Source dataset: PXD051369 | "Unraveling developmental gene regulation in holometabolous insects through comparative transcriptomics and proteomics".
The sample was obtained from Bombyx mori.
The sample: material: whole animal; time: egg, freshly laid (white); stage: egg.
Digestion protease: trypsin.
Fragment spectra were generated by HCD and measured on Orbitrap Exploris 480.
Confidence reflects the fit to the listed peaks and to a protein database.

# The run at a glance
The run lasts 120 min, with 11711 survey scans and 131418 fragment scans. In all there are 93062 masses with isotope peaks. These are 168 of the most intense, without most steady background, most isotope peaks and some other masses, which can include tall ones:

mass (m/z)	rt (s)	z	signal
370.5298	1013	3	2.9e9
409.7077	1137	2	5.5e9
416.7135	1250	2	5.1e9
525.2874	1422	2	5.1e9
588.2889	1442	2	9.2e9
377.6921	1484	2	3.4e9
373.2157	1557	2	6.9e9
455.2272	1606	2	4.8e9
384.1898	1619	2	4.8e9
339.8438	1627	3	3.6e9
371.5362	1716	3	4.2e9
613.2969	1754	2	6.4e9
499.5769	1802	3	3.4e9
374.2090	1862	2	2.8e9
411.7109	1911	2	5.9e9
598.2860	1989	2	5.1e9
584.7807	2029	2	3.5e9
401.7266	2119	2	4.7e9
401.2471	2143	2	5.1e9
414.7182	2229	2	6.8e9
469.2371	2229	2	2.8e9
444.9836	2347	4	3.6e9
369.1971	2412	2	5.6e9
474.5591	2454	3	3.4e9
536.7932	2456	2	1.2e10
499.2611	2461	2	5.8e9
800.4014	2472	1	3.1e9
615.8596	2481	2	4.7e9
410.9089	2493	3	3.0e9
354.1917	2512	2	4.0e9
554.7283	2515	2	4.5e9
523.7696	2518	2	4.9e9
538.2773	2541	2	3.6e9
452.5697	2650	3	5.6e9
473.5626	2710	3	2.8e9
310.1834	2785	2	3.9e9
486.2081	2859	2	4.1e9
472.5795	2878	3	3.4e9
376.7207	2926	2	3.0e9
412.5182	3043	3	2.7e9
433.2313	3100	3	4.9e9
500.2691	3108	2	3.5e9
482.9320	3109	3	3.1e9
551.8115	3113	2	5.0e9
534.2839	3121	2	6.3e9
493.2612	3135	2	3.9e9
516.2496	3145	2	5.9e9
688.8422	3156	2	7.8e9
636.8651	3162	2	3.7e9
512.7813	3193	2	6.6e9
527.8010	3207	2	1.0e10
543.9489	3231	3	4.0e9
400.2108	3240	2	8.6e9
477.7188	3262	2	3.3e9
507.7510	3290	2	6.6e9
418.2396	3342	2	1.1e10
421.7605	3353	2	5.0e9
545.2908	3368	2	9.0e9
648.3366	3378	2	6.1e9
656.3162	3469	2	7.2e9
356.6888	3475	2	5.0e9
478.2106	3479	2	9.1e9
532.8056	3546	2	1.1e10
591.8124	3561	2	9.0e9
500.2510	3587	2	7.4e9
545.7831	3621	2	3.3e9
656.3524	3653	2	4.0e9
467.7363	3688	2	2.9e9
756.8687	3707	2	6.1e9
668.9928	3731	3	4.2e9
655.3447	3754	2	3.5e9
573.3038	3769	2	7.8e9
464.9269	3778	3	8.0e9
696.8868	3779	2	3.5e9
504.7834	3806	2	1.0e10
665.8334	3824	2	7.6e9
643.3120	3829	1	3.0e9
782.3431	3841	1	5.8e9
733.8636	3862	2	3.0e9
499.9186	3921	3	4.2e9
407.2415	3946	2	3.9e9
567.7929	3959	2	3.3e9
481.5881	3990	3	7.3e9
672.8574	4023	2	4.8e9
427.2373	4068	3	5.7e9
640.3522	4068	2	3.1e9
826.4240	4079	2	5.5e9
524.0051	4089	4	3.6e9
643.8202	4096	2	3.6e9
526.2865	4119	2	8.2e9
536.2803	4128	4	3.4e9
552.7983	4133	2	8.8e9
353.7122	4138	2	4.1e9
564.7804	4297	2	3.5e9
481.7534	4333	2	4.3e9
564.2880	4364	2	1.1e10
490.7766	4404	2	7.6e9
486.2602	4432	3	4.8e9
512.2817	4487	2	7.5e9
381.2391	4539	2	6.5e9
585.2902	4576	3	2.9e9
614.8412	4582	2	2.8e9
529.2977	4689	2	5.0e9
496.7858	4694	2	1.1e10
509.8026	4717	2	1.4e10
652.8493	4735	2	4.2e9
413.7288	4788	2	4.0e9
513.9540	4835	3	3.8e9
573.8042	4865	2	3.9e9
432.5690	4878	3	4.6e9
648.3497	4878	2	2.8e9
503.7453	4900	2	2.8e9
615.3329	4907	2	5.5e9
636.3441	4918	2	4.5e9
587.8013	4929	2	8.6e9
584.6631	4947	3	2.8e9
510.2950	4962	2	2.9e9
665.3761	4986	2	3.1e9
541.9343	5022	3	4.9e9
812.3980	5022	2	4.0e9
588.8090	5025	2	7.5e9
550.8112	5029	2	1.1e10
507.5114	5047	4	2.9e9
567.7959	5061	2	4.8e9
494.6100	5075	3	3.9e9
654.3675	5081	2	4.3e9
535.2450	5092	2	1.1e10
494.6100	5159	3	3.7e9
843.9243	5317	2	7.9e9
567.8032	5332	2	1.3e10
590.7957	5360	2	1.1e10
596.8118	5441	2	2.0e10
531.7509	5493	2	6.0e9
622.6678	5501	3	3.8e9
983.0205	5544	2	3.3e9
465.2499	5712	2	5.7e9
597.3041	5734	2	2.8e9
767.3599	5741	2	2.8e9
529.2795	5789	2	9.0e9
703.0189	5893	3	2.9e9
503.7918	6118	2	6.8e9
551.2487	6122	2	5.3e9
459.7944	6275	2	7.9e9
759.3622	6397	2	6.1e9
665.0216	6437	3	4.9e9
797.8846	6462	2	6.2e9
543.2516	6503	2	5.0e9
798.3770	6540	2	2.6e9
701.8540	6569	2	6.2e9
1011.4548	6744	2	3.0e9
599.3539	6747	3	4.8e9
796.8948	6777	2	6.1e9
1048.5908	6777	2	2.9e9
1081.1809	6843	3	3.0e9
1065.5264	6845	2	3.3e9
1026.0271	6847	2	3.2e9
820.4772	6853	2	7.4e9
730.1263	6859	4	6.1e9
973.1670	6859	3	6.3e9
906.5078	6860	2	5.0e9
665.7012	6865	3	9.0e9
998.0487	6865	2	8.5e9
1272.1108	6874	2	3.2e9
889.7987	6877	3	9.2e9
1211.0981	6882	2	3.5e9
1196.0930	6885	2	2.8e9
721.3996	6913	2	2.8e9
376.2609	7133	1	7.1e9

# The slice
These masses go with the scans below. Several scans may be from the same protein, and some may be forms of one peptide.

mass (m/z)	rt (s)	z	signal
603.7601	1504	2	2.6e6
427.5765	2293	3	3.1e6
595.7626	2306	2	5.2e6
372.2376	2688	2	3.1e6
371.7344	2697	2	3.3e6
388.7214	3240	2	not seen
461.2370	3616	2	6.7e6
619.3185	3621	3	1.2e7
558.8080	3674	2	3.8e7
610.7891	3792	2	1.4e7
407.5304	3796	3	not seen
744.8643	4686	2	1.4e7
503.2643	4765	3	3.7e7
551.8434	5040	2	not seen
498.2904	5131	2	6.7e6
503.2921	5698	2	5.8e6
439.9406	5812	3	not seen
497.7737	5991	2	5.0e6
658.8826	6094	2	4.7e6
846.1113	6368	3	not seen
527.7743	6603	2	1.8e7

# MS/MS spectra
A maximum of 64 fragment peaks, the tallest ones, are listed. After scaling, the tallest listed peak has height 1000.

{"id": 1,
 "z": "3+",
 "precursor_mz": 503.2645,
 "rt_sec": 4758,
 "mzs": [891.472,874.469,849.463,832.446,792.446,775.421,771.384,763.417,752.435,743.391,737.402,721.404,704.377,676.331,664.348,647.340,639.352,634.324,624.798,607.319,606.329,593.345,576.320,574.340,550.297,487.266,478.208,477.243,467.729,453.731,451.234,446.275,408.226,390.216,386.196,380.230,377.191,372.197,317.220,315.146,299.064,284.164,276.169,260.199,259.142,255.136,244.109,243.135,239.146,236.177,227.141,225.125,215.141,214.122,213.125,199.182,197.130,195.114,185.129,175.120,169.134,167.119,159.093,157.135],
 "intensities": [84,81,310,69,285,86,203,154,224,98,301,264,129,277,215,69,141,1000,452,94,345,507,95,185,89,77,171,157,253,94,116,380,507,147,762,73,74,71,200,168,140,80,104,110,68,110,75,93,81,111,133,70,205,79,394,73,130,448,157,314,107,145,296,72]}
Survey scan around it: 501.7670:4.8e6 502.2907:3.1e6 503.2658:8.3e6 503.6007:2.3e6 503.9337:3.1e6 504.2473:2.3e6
Annotation: no assignments
Match: unassigned

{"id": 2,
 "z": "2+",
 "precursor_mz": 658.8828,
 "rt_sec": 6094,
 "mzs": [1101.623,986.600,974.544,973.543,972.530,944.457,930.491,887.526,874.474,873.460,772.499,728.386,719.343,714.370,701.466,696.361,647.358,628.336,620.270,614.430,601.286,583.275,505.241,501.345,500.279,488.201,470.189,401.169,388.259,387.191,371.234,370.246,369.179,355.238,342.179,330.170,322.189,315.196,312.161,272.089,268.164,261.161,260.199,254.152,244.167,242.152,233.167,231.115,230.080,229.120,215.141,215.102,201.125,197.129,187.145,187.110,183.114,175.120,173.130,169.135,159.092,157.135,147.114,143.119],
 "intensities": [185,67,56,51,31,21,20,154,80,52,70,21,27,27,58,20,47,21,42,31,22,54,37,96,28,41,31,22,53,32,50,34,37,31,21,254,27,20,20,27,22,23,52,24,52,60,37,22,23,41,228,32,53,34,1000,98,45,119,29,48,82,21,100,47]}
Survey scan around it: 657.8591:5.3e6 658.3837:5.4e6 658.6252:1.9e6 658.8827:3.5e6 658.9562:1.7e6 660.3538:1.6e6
Annotation: 147.114 -> y1, 260.199 -> y2, 388.259 -> y3, 501.345 -> y4, 614.430 -> y5, 701.466 -> y6, 772.499 -> y7, 887.526 -> y8, 986.600 -> y9, 1101.623 -> y10, 215.141 -> b2, 330.170 -> b3, 370.246 -> y3-H2O, 371.234 -> y3-NH3, 197.129 -> b2-H2O, 312.161 -> b3-H2O, 187.145 -> a2, 173.130 -> internal SI-CO, 183.114 -> internal SI-H2O, 187.110 -> internal DV-CO, 201.125 -> internal SI, 215.102 -> internal DV, 229.120 -> internal LD, 242.152 -> internal LQ, 355.238 -> internal ILQ, 387.191 -> internal DASI, 401.169 -> internal DVDA
Match: TLDVDASILQIK at M+1 (99%)
Source protein: Protein sel-1 homolog 1 (A0A8R2R461)

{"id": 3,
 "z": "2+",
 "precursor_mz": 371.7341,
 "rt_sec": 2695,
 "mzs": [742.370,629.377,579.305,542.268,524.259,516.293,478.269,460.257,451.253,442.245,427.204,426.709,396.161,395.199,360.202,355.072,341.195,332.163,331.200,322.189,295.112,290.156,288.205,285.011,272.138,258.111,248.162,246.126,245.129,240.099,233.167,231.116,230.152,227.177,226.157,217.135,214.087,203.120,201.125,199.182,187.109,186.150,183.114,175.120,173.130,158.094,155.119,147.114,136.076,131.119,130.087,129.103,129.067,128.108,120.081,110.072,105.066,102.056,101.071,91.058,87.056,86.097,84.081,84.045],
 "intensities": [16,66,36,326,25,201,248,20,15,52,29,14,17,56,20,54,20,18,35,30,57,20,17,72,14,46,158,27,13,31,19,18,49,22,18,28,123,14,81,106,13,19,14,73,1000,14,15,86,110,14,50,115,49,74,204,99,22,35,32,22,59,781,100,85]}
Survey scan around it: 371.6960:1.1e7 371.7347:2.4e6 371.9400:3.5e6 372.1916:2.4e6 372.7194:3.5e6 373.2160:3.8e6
Annotation: 175.120 -> y1, 360.202 -> y3, 516.293 -> y5, 629.377 -> y6, 227.177 -> b2, 158.094 -> y1-NH3, 272.138 -> y2-NH3, 442.245 -> y4-NH3, 199.182 -> a2, 86.097 -> immonium L/I, 87.056 -> immonium N
Match: ILGVANR (95%)
Source protein: Inosine/uridine-preferring nucleoside hydrolase domain-containing protein (A0A8R2HQ87)

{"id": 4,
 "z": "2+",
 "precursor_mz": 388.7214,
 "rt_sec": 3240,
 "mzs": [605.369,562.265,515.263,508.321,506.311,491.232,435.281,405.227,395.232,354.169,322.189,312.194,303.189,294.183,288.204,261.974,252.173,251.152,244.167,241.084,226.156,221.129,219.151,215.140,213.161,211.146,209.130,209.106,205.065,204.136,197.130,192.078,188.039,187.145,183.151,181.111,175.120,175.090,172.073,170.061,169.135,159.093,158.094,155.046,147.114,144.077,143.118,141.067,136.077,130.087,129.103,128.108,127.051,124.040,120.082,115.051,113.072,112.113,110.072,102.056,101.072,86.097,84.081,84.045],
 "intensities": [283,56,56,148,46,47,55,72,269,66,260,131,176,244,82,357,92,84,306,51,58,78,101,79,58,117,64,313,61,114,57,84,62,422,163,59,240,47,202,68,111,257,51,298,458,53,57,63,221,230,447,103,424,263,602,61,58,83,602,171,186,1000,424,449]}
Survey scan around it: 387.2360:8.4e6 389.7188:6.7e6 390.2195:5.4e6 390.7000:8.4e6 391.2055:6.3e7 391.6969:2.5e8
Annotation: 147.114 -> y1, 294.183 -> y2, 395.232 -> y3, 508.321 -> y4, 605.369 -> y5, 303.189 -> y5 2+, 172.073 -> b2, 129.103 -> y1-H2O, 130.087 -> y1-NH3, 155.046 -> b2-NH3, 144.077 -> a2, 312.194 -> internal PLT, 84.081 -> immonium K-NH3, 86.097 -> immonium L/I, 120.082 -> immonium F
Match: GNPLTFK (98%)
Source protein: peptidylprolyl isomerase (A0A8R1WK12)

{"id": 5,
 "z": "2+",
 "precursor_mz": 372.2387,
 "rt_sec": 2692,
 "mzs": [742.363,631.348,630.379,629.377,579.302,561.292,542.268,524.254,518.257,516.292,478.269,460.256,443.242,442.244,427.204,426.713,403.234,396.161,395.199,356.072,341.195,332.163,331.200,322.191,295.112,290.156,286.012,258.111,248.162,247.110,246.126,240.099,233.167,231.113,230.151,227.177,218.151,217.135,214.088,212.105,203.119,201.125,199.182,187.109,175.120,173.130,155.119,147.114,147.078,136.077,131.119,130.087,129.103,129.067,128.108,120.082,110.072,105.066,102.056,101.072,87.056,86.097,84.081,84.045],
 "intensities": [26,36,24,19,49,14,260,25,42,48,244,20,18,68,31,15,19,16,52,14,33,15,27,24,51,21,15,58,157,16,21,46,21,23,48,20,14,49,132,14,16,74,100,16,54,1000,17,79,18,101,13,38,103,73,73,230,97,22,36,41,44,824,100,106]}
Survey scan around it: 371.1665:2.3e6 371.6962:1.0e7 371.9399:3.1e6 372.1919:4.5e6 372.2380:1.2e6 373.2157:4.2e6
Annotation: no assignments
Match: no reliable match

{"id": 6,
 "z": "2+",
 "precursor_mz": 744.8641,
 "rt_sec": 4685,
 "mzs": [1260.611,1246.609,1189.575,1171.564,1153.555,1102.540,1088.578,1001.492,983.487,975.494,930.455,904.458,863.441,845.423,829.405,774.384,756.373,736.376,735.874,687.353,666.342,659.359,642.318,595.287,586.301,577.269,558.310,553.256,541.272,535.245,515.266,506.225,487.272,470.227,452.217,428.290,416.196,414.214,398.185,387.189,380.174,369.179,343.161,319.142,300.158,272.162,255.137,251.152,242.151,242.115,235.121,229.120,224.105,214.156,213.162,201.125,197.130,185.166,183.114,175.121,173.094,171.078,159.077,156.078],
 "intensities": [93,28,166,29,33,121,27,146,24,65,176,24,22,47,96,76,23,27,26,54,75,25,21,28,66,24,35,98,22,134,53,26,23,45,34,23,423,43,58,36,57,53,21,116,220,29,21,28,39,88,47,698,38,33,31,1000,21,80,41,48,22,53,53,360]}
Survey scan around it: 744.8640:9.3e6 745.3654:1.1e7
Annotation: 156.078 -> y1, 319.142 -> y2, 416.196 -> y3, 553.256 -> y4, 666.342 -> y5, 829.405 -> y6, 930.455 -> y7, 1001.492 -> y8, 1102.540 -> y9, 1189.575 -> y10, 595.287 -> y10 2+, 1260.611 -> y11, 687.353 -> y12 2+, 229.120 -> b2, 300.158 -> b3, 387.189 -> b4, 398.185 -> y3-H2O, 535.245 -> y4-H2O, 983.487 -> y8-H2O, 1171.564 -> y10-H2O, 369.179 -> b4-H2O, 470.227 -> b5-H2O, 642.318 -> b7-H2O, 201.125 -> a2, 272.162 -> a3, 159.077 -> internal AS, 173.094 -> internal TA, 235.121 -> internal HP, 251.152 -> internal LH, 414.214 -> internal YLH, 515.266 -> internal TYLH
Match: DLASTATYLHPYH (99%)
Source protein: Aminopeptidase (101743240, I3VR81)

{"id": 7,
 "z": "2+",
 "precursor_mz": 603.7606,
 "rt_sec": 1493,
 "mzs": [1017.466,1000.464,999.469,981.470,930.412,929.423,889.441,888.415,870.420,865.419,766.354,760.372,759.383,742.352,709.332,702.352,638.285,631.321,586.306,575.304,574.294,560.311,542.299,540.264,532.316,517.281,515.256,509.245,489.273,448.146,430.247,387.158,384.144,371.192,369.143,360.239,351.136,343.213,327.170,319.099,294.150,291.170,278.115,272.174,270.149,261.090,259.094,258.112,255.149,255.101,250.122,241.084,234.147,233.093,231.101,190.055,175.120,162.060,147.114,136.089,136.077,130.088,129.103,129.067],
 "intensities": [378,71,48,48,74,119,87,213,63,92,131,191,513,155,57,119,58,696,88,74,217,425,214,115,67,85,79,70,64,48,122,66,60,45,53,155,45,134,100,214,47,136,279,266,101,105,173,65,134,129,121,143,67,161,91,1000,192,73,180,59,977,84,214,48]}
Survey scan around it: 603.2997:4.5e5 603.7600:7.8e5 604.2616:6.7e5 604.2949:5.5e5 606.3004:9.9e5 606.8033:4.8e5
Annotation: 175.120 -> y1, 272.174 -> y2, 343.213 -> y3, 430.247 -> y4, 517.281 -> y5, 574.294 -> y6, 631.321 -> y7, 759.383 -> y8, 888.415 -> y9, 1017.466 -> y10, 509.245 -> y10 2+, 190.055 -> b1, 319.099 -> b2, 448.146 -> b3, 255.149 -> y2-NH3, 742.352 -> y8-NH3, 371.192 -> y8-H2O 2+, 870.420 -> y9-H2O, 999.469 -> y10-H2O, 255.101 -> b2-CH4SO, 384.144 -> b3-CH4SO, 162.060 -> a1, 231.101 -> internal EE-CO, 241.084 -> internal EE-H2O, 258.112 -> internal EQ, 259.094 -> internal EE
Match: [+42.0106]-M[+15.9949]EEQGGSSAPR (99%)
Source protein: V-SNARE coiled-coil homology domain-containing protein (101741305, A0A8R1WIA8)

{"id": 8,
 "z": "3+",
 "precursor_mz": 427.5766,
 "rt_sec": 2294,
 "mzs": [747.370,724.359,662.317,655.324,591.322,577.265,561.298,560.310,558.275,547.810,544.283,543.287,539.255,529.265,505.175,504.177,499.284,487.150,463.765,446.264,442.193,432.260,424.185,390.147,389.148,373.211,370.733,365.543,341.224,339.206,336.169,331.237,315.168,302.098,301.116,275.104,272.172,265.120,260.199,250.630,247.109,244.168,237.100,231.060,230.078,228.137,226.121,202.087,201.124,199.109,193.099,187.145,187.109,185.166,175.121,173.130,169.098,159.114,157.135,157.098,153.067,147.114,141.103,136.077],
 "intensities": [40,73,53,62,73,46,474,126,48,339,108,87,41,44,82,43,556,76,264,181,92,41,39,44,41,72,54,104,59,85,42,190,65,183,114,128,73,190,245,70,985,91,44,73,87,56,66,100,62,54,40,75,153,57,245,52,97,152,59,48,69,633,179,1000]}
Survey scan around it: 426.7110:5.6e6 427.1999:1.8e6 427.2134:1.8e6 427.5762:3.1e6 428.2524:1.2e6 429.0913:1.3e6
Annotation: 175.121 -> y1, 272.172 -> y2, 370.733 -> y6 2+, 463.765 -> y8 2+, 499.284 -> y9 2+, 547.810 -> y10 2+, 365.543 -> y10 3+, 591.322 -> y11 2+, 187.109 -> b2, 169.098 -> b2-H2O, 159.114 -> a2, 226.121 -> internal PAG, 301.116 -> internal GEN
Match: VSPAGENVVRPR (99%)
Source protein: non-specific serine/threonine protein kinase (A0A8R2GAR9)

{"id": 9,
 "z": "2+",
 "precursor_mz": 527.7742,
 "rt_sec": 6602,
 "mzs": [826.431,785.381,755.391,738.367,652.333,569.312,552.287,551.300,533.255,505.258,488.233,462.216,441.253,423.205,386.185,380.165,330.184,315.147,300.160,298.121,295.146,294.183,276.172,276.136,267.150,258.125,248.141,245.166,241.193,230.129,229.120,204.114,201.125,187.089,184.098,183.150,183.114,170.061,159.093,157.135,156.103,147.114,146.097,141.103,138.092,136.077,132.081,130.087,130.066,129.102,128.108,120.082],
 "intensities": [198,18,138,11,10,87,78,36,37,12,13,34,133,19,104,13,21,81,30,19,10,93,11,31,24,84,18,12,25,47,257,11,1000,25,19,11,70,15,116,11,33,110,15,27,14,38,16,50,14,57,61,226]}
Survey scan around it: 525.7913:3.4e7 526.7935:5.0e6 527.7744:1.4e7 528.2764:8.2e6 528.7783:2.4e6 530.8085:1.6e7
Annotation: 147.114 -> y1, 294.183 -> y2, 441.253 -> y3, 569.312 -> y4, 755.391 -> y5, 826.431 -> y6, 229.120 -> b2, 300.160 -> b3, 129.102 -> y1-H2O, 130.087 -> y1-NH3, 276.172 -> y2-H2O, 551.300 -> y4-H2O, 552.287 -> y4-NH3, 738.367 -> y5-NH3, 201.125 -> a2, 230.129 -> internal AW-CO, 248.141 -> internal QF-CO, 258.125 -> internal AW, 267.150 -> internal FF-CO, 276.136 -> internal QF, 295.146 -> internal FF, 315.147 -> internal WQ, 386.185 -> internal AWQ, 423.205 -> internal QFF, 462.216 -> internal WQF, 533.255 -> internal AWQF, 120.082 -> immonium F, 159.093 -> immonium W
Match: DLAWQFFK (99%)
Source protein: Aminopeptidase (101743240, I3VR81)

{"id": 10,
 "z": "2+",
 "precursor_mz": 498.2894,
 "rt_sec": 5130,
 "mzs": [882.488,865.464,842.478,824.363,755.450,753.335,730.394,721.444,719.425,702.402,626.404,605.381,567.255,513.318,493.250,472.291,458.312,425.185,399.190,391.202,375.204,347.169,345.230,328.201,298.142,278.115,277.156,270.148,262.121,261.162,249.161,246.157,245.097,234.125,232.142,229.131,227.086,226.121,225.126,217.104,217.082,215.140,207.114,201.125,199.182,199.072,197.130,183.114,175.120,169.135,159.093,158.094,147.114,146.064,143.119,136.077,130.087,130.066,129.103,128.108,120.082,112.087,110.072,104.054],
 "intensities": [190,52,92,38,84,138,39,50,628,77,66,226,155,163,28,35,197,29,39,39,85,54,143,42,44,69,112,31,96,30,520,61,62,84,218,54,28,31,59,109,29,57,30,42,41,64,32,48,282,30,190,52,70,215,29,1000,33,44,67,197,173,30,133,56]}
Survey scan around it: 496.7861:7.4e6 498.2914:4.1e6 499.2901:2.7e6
Annotation: 175.120 -> y1, 246.157 -> y2, 345.230 -> y3, 458.312 -> y4, 605.381 -> y5, 719.425 -> y6, 882.488 -> y7, 277.156 -> b2, 391.202 -> b3, 158.094 -> y1-NH3, 229.131 -> y2-NH3, 328.201 -> y3-NH3, 702.402 -> y6-NH3, 865.464 -> y7-NH3, 249.161 -> a2, 234.125 -> internal NF-CO, 261.162 -> internal FI, 262.121 -> internal NF, 278.115 -> internal YN, 375.204 -> internal NFI, 425.185 -> internal YNF, 112.087 -> immonium R-NH3, 120.082 -> immonium F, 136.077 -> immonium Y
Match: LYNFIVAR (99%)
Source protein: Microvitellogenin-like (A0A8R2C9P5)

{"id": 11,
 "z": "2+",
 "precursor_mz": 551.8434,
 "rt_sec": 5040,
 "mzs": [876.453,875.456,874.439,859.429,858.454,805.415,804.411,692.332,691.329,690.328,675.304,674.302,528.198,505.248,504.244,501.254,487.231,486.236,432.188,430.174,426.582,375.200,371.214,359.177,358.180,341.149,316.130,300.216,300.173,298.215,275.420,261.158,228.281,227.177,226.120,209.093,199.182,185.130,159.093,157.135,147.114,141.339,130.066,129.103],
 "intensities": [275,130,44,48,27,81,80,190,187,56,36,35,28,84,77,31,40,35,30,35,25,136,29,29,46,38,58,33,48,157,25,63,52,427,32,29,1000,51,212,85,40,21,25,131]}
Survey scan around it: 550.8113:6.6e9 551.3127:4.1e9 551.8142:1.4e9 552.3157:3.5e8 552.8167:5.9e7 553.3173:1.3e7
Annotation: no assignments
Match: no reliable match

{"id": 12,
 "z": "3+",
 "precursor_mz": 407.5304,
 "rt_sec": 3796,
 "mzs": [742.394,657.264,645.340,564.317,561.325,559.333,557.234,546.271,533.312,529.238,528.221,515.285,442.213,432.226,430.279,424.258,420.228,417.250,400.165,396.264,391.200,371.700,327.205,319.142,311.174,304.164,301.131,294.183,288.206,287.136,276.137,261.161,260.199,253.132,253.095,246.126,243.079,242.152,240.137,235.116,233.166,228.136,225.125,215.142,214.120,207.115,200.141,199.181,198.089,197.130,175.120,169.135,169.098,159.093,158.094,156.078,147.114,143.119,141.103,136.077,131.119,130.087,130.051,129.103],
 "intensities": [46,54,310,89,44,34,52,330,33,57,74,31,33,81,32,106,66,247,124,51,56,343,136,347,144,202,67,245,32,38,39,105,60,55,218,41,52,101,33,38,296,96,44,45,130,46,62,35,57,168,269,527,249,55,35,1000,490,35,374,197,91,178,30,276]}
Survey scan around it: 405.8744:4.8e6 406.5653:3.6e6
Annotation: 175.120 -> y1, 304.164 -> y2, 417.250 -> y3, 564.317 -> y4, 253.095 -> b2, 400.165 -> b3, 528.221 -> b4, 657.264 -> b5, 158.094 -> y1-NH3, 287.136 -> y2-NH3
Match: DHFQEFIER (90%)
Source protein: Aminopeptidase (101743240, I3VR81)

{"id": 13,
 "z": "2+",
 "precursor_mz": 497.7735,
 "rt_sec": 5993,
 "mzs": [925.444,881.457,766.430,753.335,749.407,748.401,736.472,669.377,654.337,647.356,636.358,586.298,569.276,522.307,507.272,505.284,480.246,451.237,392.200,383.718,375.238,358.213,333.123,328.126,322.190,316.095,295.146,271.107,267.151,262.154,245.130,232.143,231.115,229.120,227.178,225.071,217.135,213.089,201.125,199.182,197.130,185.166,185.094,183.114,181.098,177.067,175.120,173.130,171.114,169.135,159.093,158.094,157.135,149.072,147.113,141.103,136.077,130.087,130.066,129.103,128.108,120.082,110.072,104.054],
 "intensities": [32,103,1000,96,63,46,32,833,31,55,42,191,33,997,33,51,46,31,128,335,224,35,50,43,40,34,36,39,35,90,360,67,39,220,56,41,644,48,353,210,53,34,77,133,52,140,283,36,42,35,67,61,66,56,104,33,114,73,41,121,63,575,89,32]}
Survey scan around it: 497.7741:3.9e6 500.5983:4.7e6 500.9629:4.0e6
Annotation: 175.120 -> y1, 262.154 -> y2, 375.238 -> y3, 522.307 -> y4, 669.377 -> y5, 766.430 -> y6, 383.718 -> y6 2+, 881.457 -> y7, 229.120 -> b2, 158.094 -> y1-NH3, 245.130 -> y2-NH3, 358.213 -> y3-NH3, 505.284 -> y4-NH3, 749.407 -> y6-NH3, 201.125 -> a2, 185.094 -> internal DP-CO, 213.089 -> internal DP, 267.151 -> internal FF-CO, 295.146 -> internal FF, 392.200 -> internal PFF, 120.082 -> immonium F
Match: IDPFFLSR (99%)
Source protein: Inosine/uridine-preferring nucleoside hydrolase domain-containing protein (A0A8R2HQ87)

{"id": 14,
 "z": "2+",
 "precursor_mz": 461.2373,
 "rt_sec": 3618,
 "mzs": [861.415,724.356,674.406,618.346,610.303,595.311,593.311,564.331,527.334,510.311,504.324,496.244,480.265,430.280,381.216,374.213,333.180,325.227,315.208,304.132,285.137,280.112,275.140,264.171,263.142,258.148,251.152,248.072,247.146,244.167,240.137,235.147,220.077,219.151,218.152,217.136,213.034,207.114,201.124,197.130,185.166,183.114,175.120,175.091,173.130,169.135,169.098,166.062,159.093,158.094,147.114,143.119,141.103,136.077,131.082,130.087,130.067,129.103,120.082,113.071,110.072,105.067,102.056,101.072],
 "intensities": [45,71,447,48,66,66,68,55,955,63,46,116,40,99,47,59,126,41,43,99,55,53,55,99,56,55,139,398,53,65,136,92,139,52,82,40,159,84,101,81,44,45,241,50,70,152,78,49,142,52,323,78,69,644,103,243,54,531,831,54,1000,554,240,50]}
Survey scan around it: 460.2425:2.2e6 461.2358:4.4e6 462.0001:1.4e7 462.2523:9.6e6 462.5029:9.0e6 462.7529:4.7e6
Annotation: 175.120 -> y1, 430.280 -> y4, 527.334 -> y5, 264.171 -> y5 2+, 674.406 -> y6, 248.072 -> b2, 158.094 -> y1-NH3, 510.311 -> y5-NH3, 220.077 -> a2, 240.137 -> internal PAA, 120.082 -> immonium F
Match: SC[+57.0215]FPAAIR (95%)
Source protein: Microvitellogenin-like (A0A8R2C9P5)

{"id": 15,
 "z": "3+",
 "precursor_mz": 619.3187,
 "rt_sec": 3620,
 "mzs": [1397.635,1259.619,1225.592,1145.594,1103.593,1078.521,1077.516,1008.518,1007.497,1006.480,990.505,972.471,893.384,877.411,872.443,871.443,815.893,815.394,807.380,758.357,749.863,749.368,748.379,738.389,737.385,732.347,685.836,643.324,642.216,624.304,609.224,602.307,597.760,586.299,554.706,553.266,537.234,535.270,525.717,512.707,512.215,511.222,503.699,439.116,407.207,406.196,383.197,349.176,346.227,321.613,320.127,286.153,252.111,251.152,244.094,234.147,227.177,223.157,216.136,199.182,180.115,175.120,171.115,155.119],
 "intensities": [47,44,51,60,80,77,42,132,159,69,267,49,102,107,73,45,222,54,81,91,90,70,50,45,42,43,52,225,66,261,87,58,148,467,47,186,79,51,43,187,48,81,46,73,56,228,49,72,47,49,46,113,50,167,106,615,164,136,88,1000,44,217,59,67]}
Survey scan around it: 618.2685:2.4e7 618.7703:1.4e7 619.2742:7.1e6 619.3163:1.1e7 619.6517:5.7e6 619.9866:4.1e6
Annotation: no assignments
Match: none found

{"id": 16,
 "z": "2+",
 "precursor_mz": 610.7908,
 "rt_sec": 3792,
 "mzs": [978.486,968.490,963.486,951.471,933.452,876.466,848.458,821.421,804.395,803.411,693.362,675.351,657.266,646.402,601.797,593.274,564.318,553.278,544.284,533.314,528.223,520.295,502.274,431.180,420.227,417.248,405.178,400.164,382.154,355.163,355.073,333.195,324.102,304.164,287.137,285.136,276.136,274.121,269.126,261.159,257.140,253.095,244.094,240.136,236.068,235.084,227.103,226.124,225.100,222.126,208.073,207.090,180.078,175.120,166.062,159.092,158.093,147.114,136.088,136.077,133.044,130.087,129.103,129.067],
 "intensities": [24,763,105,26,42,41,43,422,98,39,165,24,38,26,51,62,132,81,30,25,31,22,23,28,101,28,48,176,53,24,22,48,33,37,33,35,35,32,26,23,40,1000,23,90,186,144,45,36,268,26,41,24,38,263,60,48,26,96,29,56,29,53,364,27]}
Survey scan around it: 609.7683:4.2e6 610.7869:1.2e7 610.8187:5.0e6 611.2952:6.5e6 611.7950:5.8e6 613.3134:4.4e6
The same neutral mass as scan 12, at another charge and at about the same time. Shared peaks include that scan's b2, b3, b4, b5, y1, y2, y3 and y4.
Annotation: 175.120 -> y1, 304.164 -> y2, 417.248 -> y3, 564.318 -> y4, 693.362 -> y5, 821.421 -> y6, 968.490 -> y7, 553.278 -> y8 2+, 253.095 -> b2, 400.164 -> b3, 528.223 -> b4, 657.266 -> b5, 158.093 -> y1-NH3, 287.137 -> y2-NH3, 675.351 -> y5-H2O, 803.411 -> y6-H2O, 804.395 -> y6-NH3, 951.471 -> y7-NH3, 235.084 -> b2-H2O, 382.154 -> b3-H2O, 225.100 -> a2, 257.140 -> internal HF-CO, 276.136 -> internal FQ, 285.136 -> internal HF, 405.178 -> internal FQE
Match: DHFQEFIER (99%)
Source protein: Aminopeptidase (101743240, I3VR81)

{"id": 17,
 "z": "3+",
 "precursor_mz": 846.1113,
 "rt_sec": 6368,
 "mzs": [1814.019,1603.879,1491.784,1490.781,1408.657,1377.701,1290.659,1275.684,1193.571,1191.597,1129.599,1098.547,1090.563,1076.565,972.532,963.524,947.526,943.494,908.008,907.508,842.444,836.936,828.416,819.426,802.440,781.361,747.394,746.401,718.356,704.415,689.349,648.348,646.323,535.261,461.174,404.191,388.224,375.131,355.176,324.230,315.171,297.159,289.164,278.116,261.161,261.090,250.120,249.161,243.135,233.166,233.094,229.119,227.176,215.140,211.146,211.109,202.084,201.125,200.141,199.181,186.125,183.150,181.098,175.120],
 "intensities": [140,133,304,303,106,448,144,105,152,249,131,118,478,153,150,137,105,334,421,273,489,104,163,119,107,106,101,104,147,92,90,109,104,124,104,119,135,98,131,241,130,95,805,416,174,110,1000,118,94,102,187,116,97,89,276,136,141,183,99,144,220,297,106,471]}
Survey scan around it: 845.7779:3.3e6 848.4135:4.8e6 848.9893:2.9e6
Annotation: 175.120 -> y1, 819.426 -> y7, 947.526 -> y8, 1076.565 -> y9, 1191.597 -> y10, 1290.659 -> y11, 1377.701 -> y12, 689.349 -> y12 2+, 1490.781 -> y13, 1603.879 -> y14, 802.440 -> y14 2+, 1814.019 -> y16, 907.508 -> y16 2+, 278.116 -> b2, 963.524 -> y17-NH3 2+, 261.090 -> b2-NH3, 375.131 -> b3-NH3, 250.120 -> a2, 297.159 -> internal NSI-H2O, 315.171 -> internal NSI, 324.230 -> internal PII, 908.008 -> y16 2+ M+1, 1491.784 -> y13 M+1
Match: NYNSIEPIILSVDEKDEVTISR at M+2 (95%)
Source protein: GDP-L-fucose synthase (A0A8R2QY22)

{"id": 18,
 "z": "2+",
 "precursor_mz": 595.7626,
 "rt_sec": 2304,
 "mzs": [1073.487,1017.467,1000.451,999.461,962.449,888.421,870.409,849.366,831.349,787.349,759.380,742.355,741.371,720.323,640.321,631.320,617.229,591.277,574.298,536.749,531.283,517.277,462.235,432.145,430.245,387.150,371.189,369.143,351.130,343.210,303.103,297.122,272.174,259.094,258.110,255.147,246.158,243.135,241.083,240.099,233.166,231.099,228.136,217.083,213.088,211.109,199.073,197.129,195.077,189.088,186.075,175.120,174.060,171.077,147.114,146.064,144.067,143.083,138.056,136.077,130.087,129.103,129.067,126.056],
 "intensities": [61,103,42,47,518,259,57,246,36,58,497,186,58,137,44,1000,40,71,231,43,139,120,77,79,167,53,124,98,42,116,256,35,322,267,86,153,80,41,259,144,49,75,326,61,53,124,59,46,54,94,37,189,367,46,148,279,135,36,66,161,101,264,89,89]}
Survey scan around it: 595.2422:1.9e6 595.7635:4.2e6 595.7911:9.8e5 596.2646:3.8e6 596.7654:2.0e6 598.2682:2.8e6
Relative to scan 7, this peptide measures about 16.00 Da lighter. Shared peaks include that scan's y3, y4, y5, y6, y7, y8, y9 and y10. Shifted by that mass: that scan's b1 to 174.060, b2 to 303.103, b3 to 432.145.
Annotation: 175.120 -> y1, 272.174 -> y2, 343.210 -> y3, 430.245 -> y4, 517.277 -> y5, 574.298 -> y6, 631.320 -> y7, 759.380 -> y8, 888.421 -> y9, 1017.467 -> y10, 174.060 -> b1, 303.103 -> b2, 432.145 -> b3, 617.229 -> b5, 255.147 -> y2-NH3, 741.371 -> y8-H2O, 742.355 -> y8-NH3, 371.189 -> y8-H2O 2+, 870.409 -> y9-H2O, 999.461 -> y10-H2O, 146.064 -> a1, 231.099 -> internal EE-CO, 240.099 -> internal EQ-H2O, 241.083 -> internal EE-H2O, 258.110 -> internal EQ, 259.094 -> internal EE
Match: [+42.0106]-MEEQGGSSAPR (99%)
Source protein: V-SNARE coiled-coil homology domain-containing protein (101741305, A0A8R1WIA8)
Probable second peptide in the scan: VQLEEESEAR, charge 2, m/z 595.29; its peaks: 228.136 -> b2, 246.158 -> y2, 462.235 -> y4, 591.277 -> y5, 720.323 -> y6, 849.366 -> y7, 962.449 -> y8

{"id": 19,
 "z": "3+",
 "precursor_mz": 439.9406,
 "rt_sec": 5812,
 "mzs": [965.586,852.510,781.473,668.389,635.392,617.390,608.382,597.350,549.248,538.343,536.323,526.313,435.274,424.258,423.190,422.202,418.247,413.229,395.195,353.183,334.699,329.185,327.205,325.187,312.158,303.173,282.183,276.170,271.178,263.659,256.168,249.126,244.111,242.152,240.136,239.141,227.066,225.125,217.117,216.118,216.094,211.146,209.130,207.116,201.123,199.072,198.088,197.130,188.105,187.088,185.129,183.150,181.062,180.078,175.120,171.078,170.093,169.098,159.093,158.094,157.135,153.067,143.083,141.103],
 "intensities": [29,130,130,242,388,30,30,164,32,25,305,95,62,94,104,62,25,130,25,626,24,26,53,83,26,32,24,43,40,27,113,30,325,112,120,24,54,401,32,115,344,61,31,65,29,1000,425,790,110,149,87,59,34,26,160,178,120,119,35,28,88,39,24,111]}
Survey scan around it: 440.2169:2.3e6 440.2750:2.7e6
Annotation: 175.120 -> y1, 276.170 -> y2, 413.229 -> y3, 207.116 -> y3 2+, 526.313 -> y4, 263.659 -> y4 2+, 597.350 -> y5, 668.389 -> y6, 334.699 -> y6 2+, 781.473 -> y7, 852.510 -> y8, 211.146 -> b2, 282.183 -> b3, 158.094 -> y1-NH3, 418.247 -> y8-NH3 2+, 183.150 -> a2
Match: LPAALALAALHTR (99%)
Source protein: Protein sel-1 homolog 1 (A0A8R2R461)

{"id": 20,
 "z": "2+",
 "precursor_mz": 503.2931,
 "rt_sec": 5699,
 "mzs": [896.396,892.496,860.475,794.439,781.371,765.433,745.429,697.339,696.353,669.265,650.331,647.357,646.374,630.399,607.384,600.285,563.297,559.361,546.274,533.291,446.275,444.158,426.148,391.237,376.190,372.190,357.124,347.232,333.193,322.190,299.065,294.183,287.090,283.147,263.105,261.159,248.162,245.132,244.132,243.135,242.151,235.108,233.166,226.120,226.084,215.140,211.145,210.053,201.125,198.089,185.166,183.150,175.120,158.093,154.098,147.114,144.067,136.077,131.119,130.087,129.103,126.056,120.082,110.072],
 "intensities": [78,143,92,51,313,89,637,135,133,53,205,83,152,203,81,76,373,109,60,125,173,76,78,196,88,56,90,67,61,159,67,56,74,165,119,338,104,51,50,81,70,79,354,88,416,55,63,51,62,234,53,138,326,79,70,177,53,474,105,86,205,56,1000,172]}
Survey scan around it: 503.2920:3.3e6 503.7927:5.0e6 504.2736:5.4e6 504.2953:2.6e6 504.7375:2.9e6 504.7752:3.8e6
Annotation: 175.120 -> y1, 333.193 -> y3, 446.275 -> y4, 559.361 -> y5, 630.399 -> y6, 745.429 -> y7, 892.496 -> y8, 261.159 -> b2, 376.190 -> b3, 158.093 -> y1-NH3, 233.166 -> a2, 120.082 -> immonium F
Match: LFDAILSAR (99%)
Source protein: non-specific serine/threonine protein kinase (A0A8R2GAR9)

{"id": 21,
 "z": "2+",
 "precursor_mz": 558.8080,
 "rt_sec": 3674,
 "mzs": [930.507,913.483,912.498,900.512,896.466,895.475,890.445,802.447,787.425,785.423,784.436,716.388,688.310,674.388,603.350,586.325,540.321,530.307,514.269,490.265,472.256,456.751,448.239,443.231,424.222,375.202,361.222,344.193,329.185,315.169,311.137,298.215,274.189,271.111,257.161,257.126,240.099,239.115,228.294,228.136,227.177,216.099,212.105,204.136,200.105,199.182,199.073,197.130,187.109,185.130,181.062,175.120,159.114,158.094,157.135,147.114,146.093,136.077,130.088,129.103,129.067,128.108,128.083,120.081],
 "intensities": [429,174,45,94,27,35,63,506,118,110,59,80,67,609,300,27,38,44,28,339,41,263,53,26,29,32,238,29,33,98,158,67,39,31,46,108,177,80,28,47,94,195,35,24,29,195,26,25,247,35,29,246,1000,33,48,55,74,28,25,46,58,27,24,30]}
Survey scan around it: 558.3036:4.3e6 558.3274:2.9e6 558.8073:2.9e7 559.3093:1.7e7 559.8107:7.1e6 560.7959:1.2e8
Annotation: 175.120 -> y1, 274.189 -> y2, 361.222 -> y3, 490.265 -> y4, 603.350 -> y5, 674.388 -> y6, 802.447 -> y7, 930.507 -> y8, 187.109 -> b2, 315.169 -> b3, 443.231 -> b4, 514.269 -> b5, 158.094 -> y1-NH3, 257.161 -> y2-NH3, 344.193 -> y3-NH3, 472.256 -> y4-H2O, 586.325 -> y5-NH3, 329.185 -> y6-NH3 2+, 784.436 -> y7-H2O, 785.423 -> y7-NH3, 912.498 -> y8-H2O, 913.483 -> y8-NH3, 456.751 -> y8-H2O 2+, 159.114 -> a2, 157.135 -> internal AL-CO, 185.130 -> internal AL, 200.105 -> internal QA, 228.136 -> internal VQ, 257.126 -> internal QQ
Match: SVQQALESVR (99%)
Source protein: Aminopeptidase (101743240, I3VR81)

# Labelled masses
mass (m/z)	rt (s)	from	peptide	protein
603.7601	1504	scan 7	[+42.0106]-M[+15.9949]EEQGGSSAPR	V-SNARE coiled-coil homology domain-containing protein (A0A8R1WIA8)
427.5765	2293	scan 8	VSPAGENVVRPR	non-specific serine/threonine protein kinase (A0A8R2GAR9)
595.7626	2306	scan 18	[+42.0106]-MEEQGGSSAPR	V-SNARE coiled-coil homology domain-containing protein (A0A8R1WIA8)
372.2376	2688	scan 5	unlabelled	-
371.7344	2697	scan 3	ILGVANR	Inosine/uridine-preferring nucleoside hydrolase domain-containing protein (A0A8R2HQ87)
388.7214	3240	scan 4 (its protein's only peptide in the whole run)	GNPLTFK	peptidylprolyl isomerase (A0A8R1WK12) (rests on one peptide)
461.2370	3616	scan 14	SC[+57.0215]FPAAIR	Microvitellogenin-like (A0A8R2C9P5)
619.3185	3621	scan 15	unlabelled	-
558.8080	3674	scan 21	SVQQALESVR	Aminopeptidase (I3VR81)
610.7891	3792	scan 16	DHFQEFIER	Aminopeptidase (I3VR81)
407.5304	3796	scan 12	DHFQEFIER	Aminopeptidase (I3VR81)
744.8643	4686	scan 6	DLASTATYLHPYH	Aminopeptidase (I3VR81)
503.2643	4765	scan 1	unlabelled	-
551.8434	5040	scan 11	unlabelled	-
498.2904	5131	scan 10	LYNFIVAR	Microvitellogenin-like (A0A8R2C9P5)
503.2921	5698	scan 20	LFDAILSAR	non-specific serine/threonine protein kinase (A0A8R2GAR9)
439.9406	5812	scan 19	LPAALALAALHTR	Protein sel-1 homolog 1 (A0A8R2R461)
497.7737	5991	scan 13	IDPFFLSR	Inosine/uridine-preferring nucleoside hydrolase domain-containing protein (A0A8R2HQ87)
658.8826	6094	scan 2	TLDVDASILQIK at M+1	Protein sel-1 homolog 1 (A0A8R2R461)
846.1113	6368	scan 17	NYNSIEPIILSVDEKDEVTISR at M+2	GDP-L-fucose synthase (A0A8R2QY22)
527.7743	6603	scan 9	DLAWQFFK	Aminopeptidase (I3VR81)

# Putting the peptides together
- Scans 2 and 19: 2 peptides of Protein sel-1 homolog 1 (A0A8R2R461). These scans cover residues 170-181 and 670-682 of its 1060 residues.
- Scans 3 and 13: 2 peptides of Inosine/uridine-preferring nucleoside hydrolase domain-containing protein (A0A8R2HQ87). These scans cover residues 98-104 and 182-189 of its 348 residues.
- Scans 6, 9, 12, 16 and 21: 4 peptides of Aminopeptidase (101743240, I3VR81). These scans cover residues 856-872, 914-923 and 932-944 of its 944 residues.
- Scans 8 and 20: 2 peptides of non-specific serine/threonine protein kinase (A0A8R2GAR9). These scans cover residues 185-196 and 555-563 of its 624 residues.
- Scans 10 and 14: 2 peptides of Microvitellogenin-like (A0A8R2C9P5). These scans cover residues 76-83 and 137-144 of its 300 residues.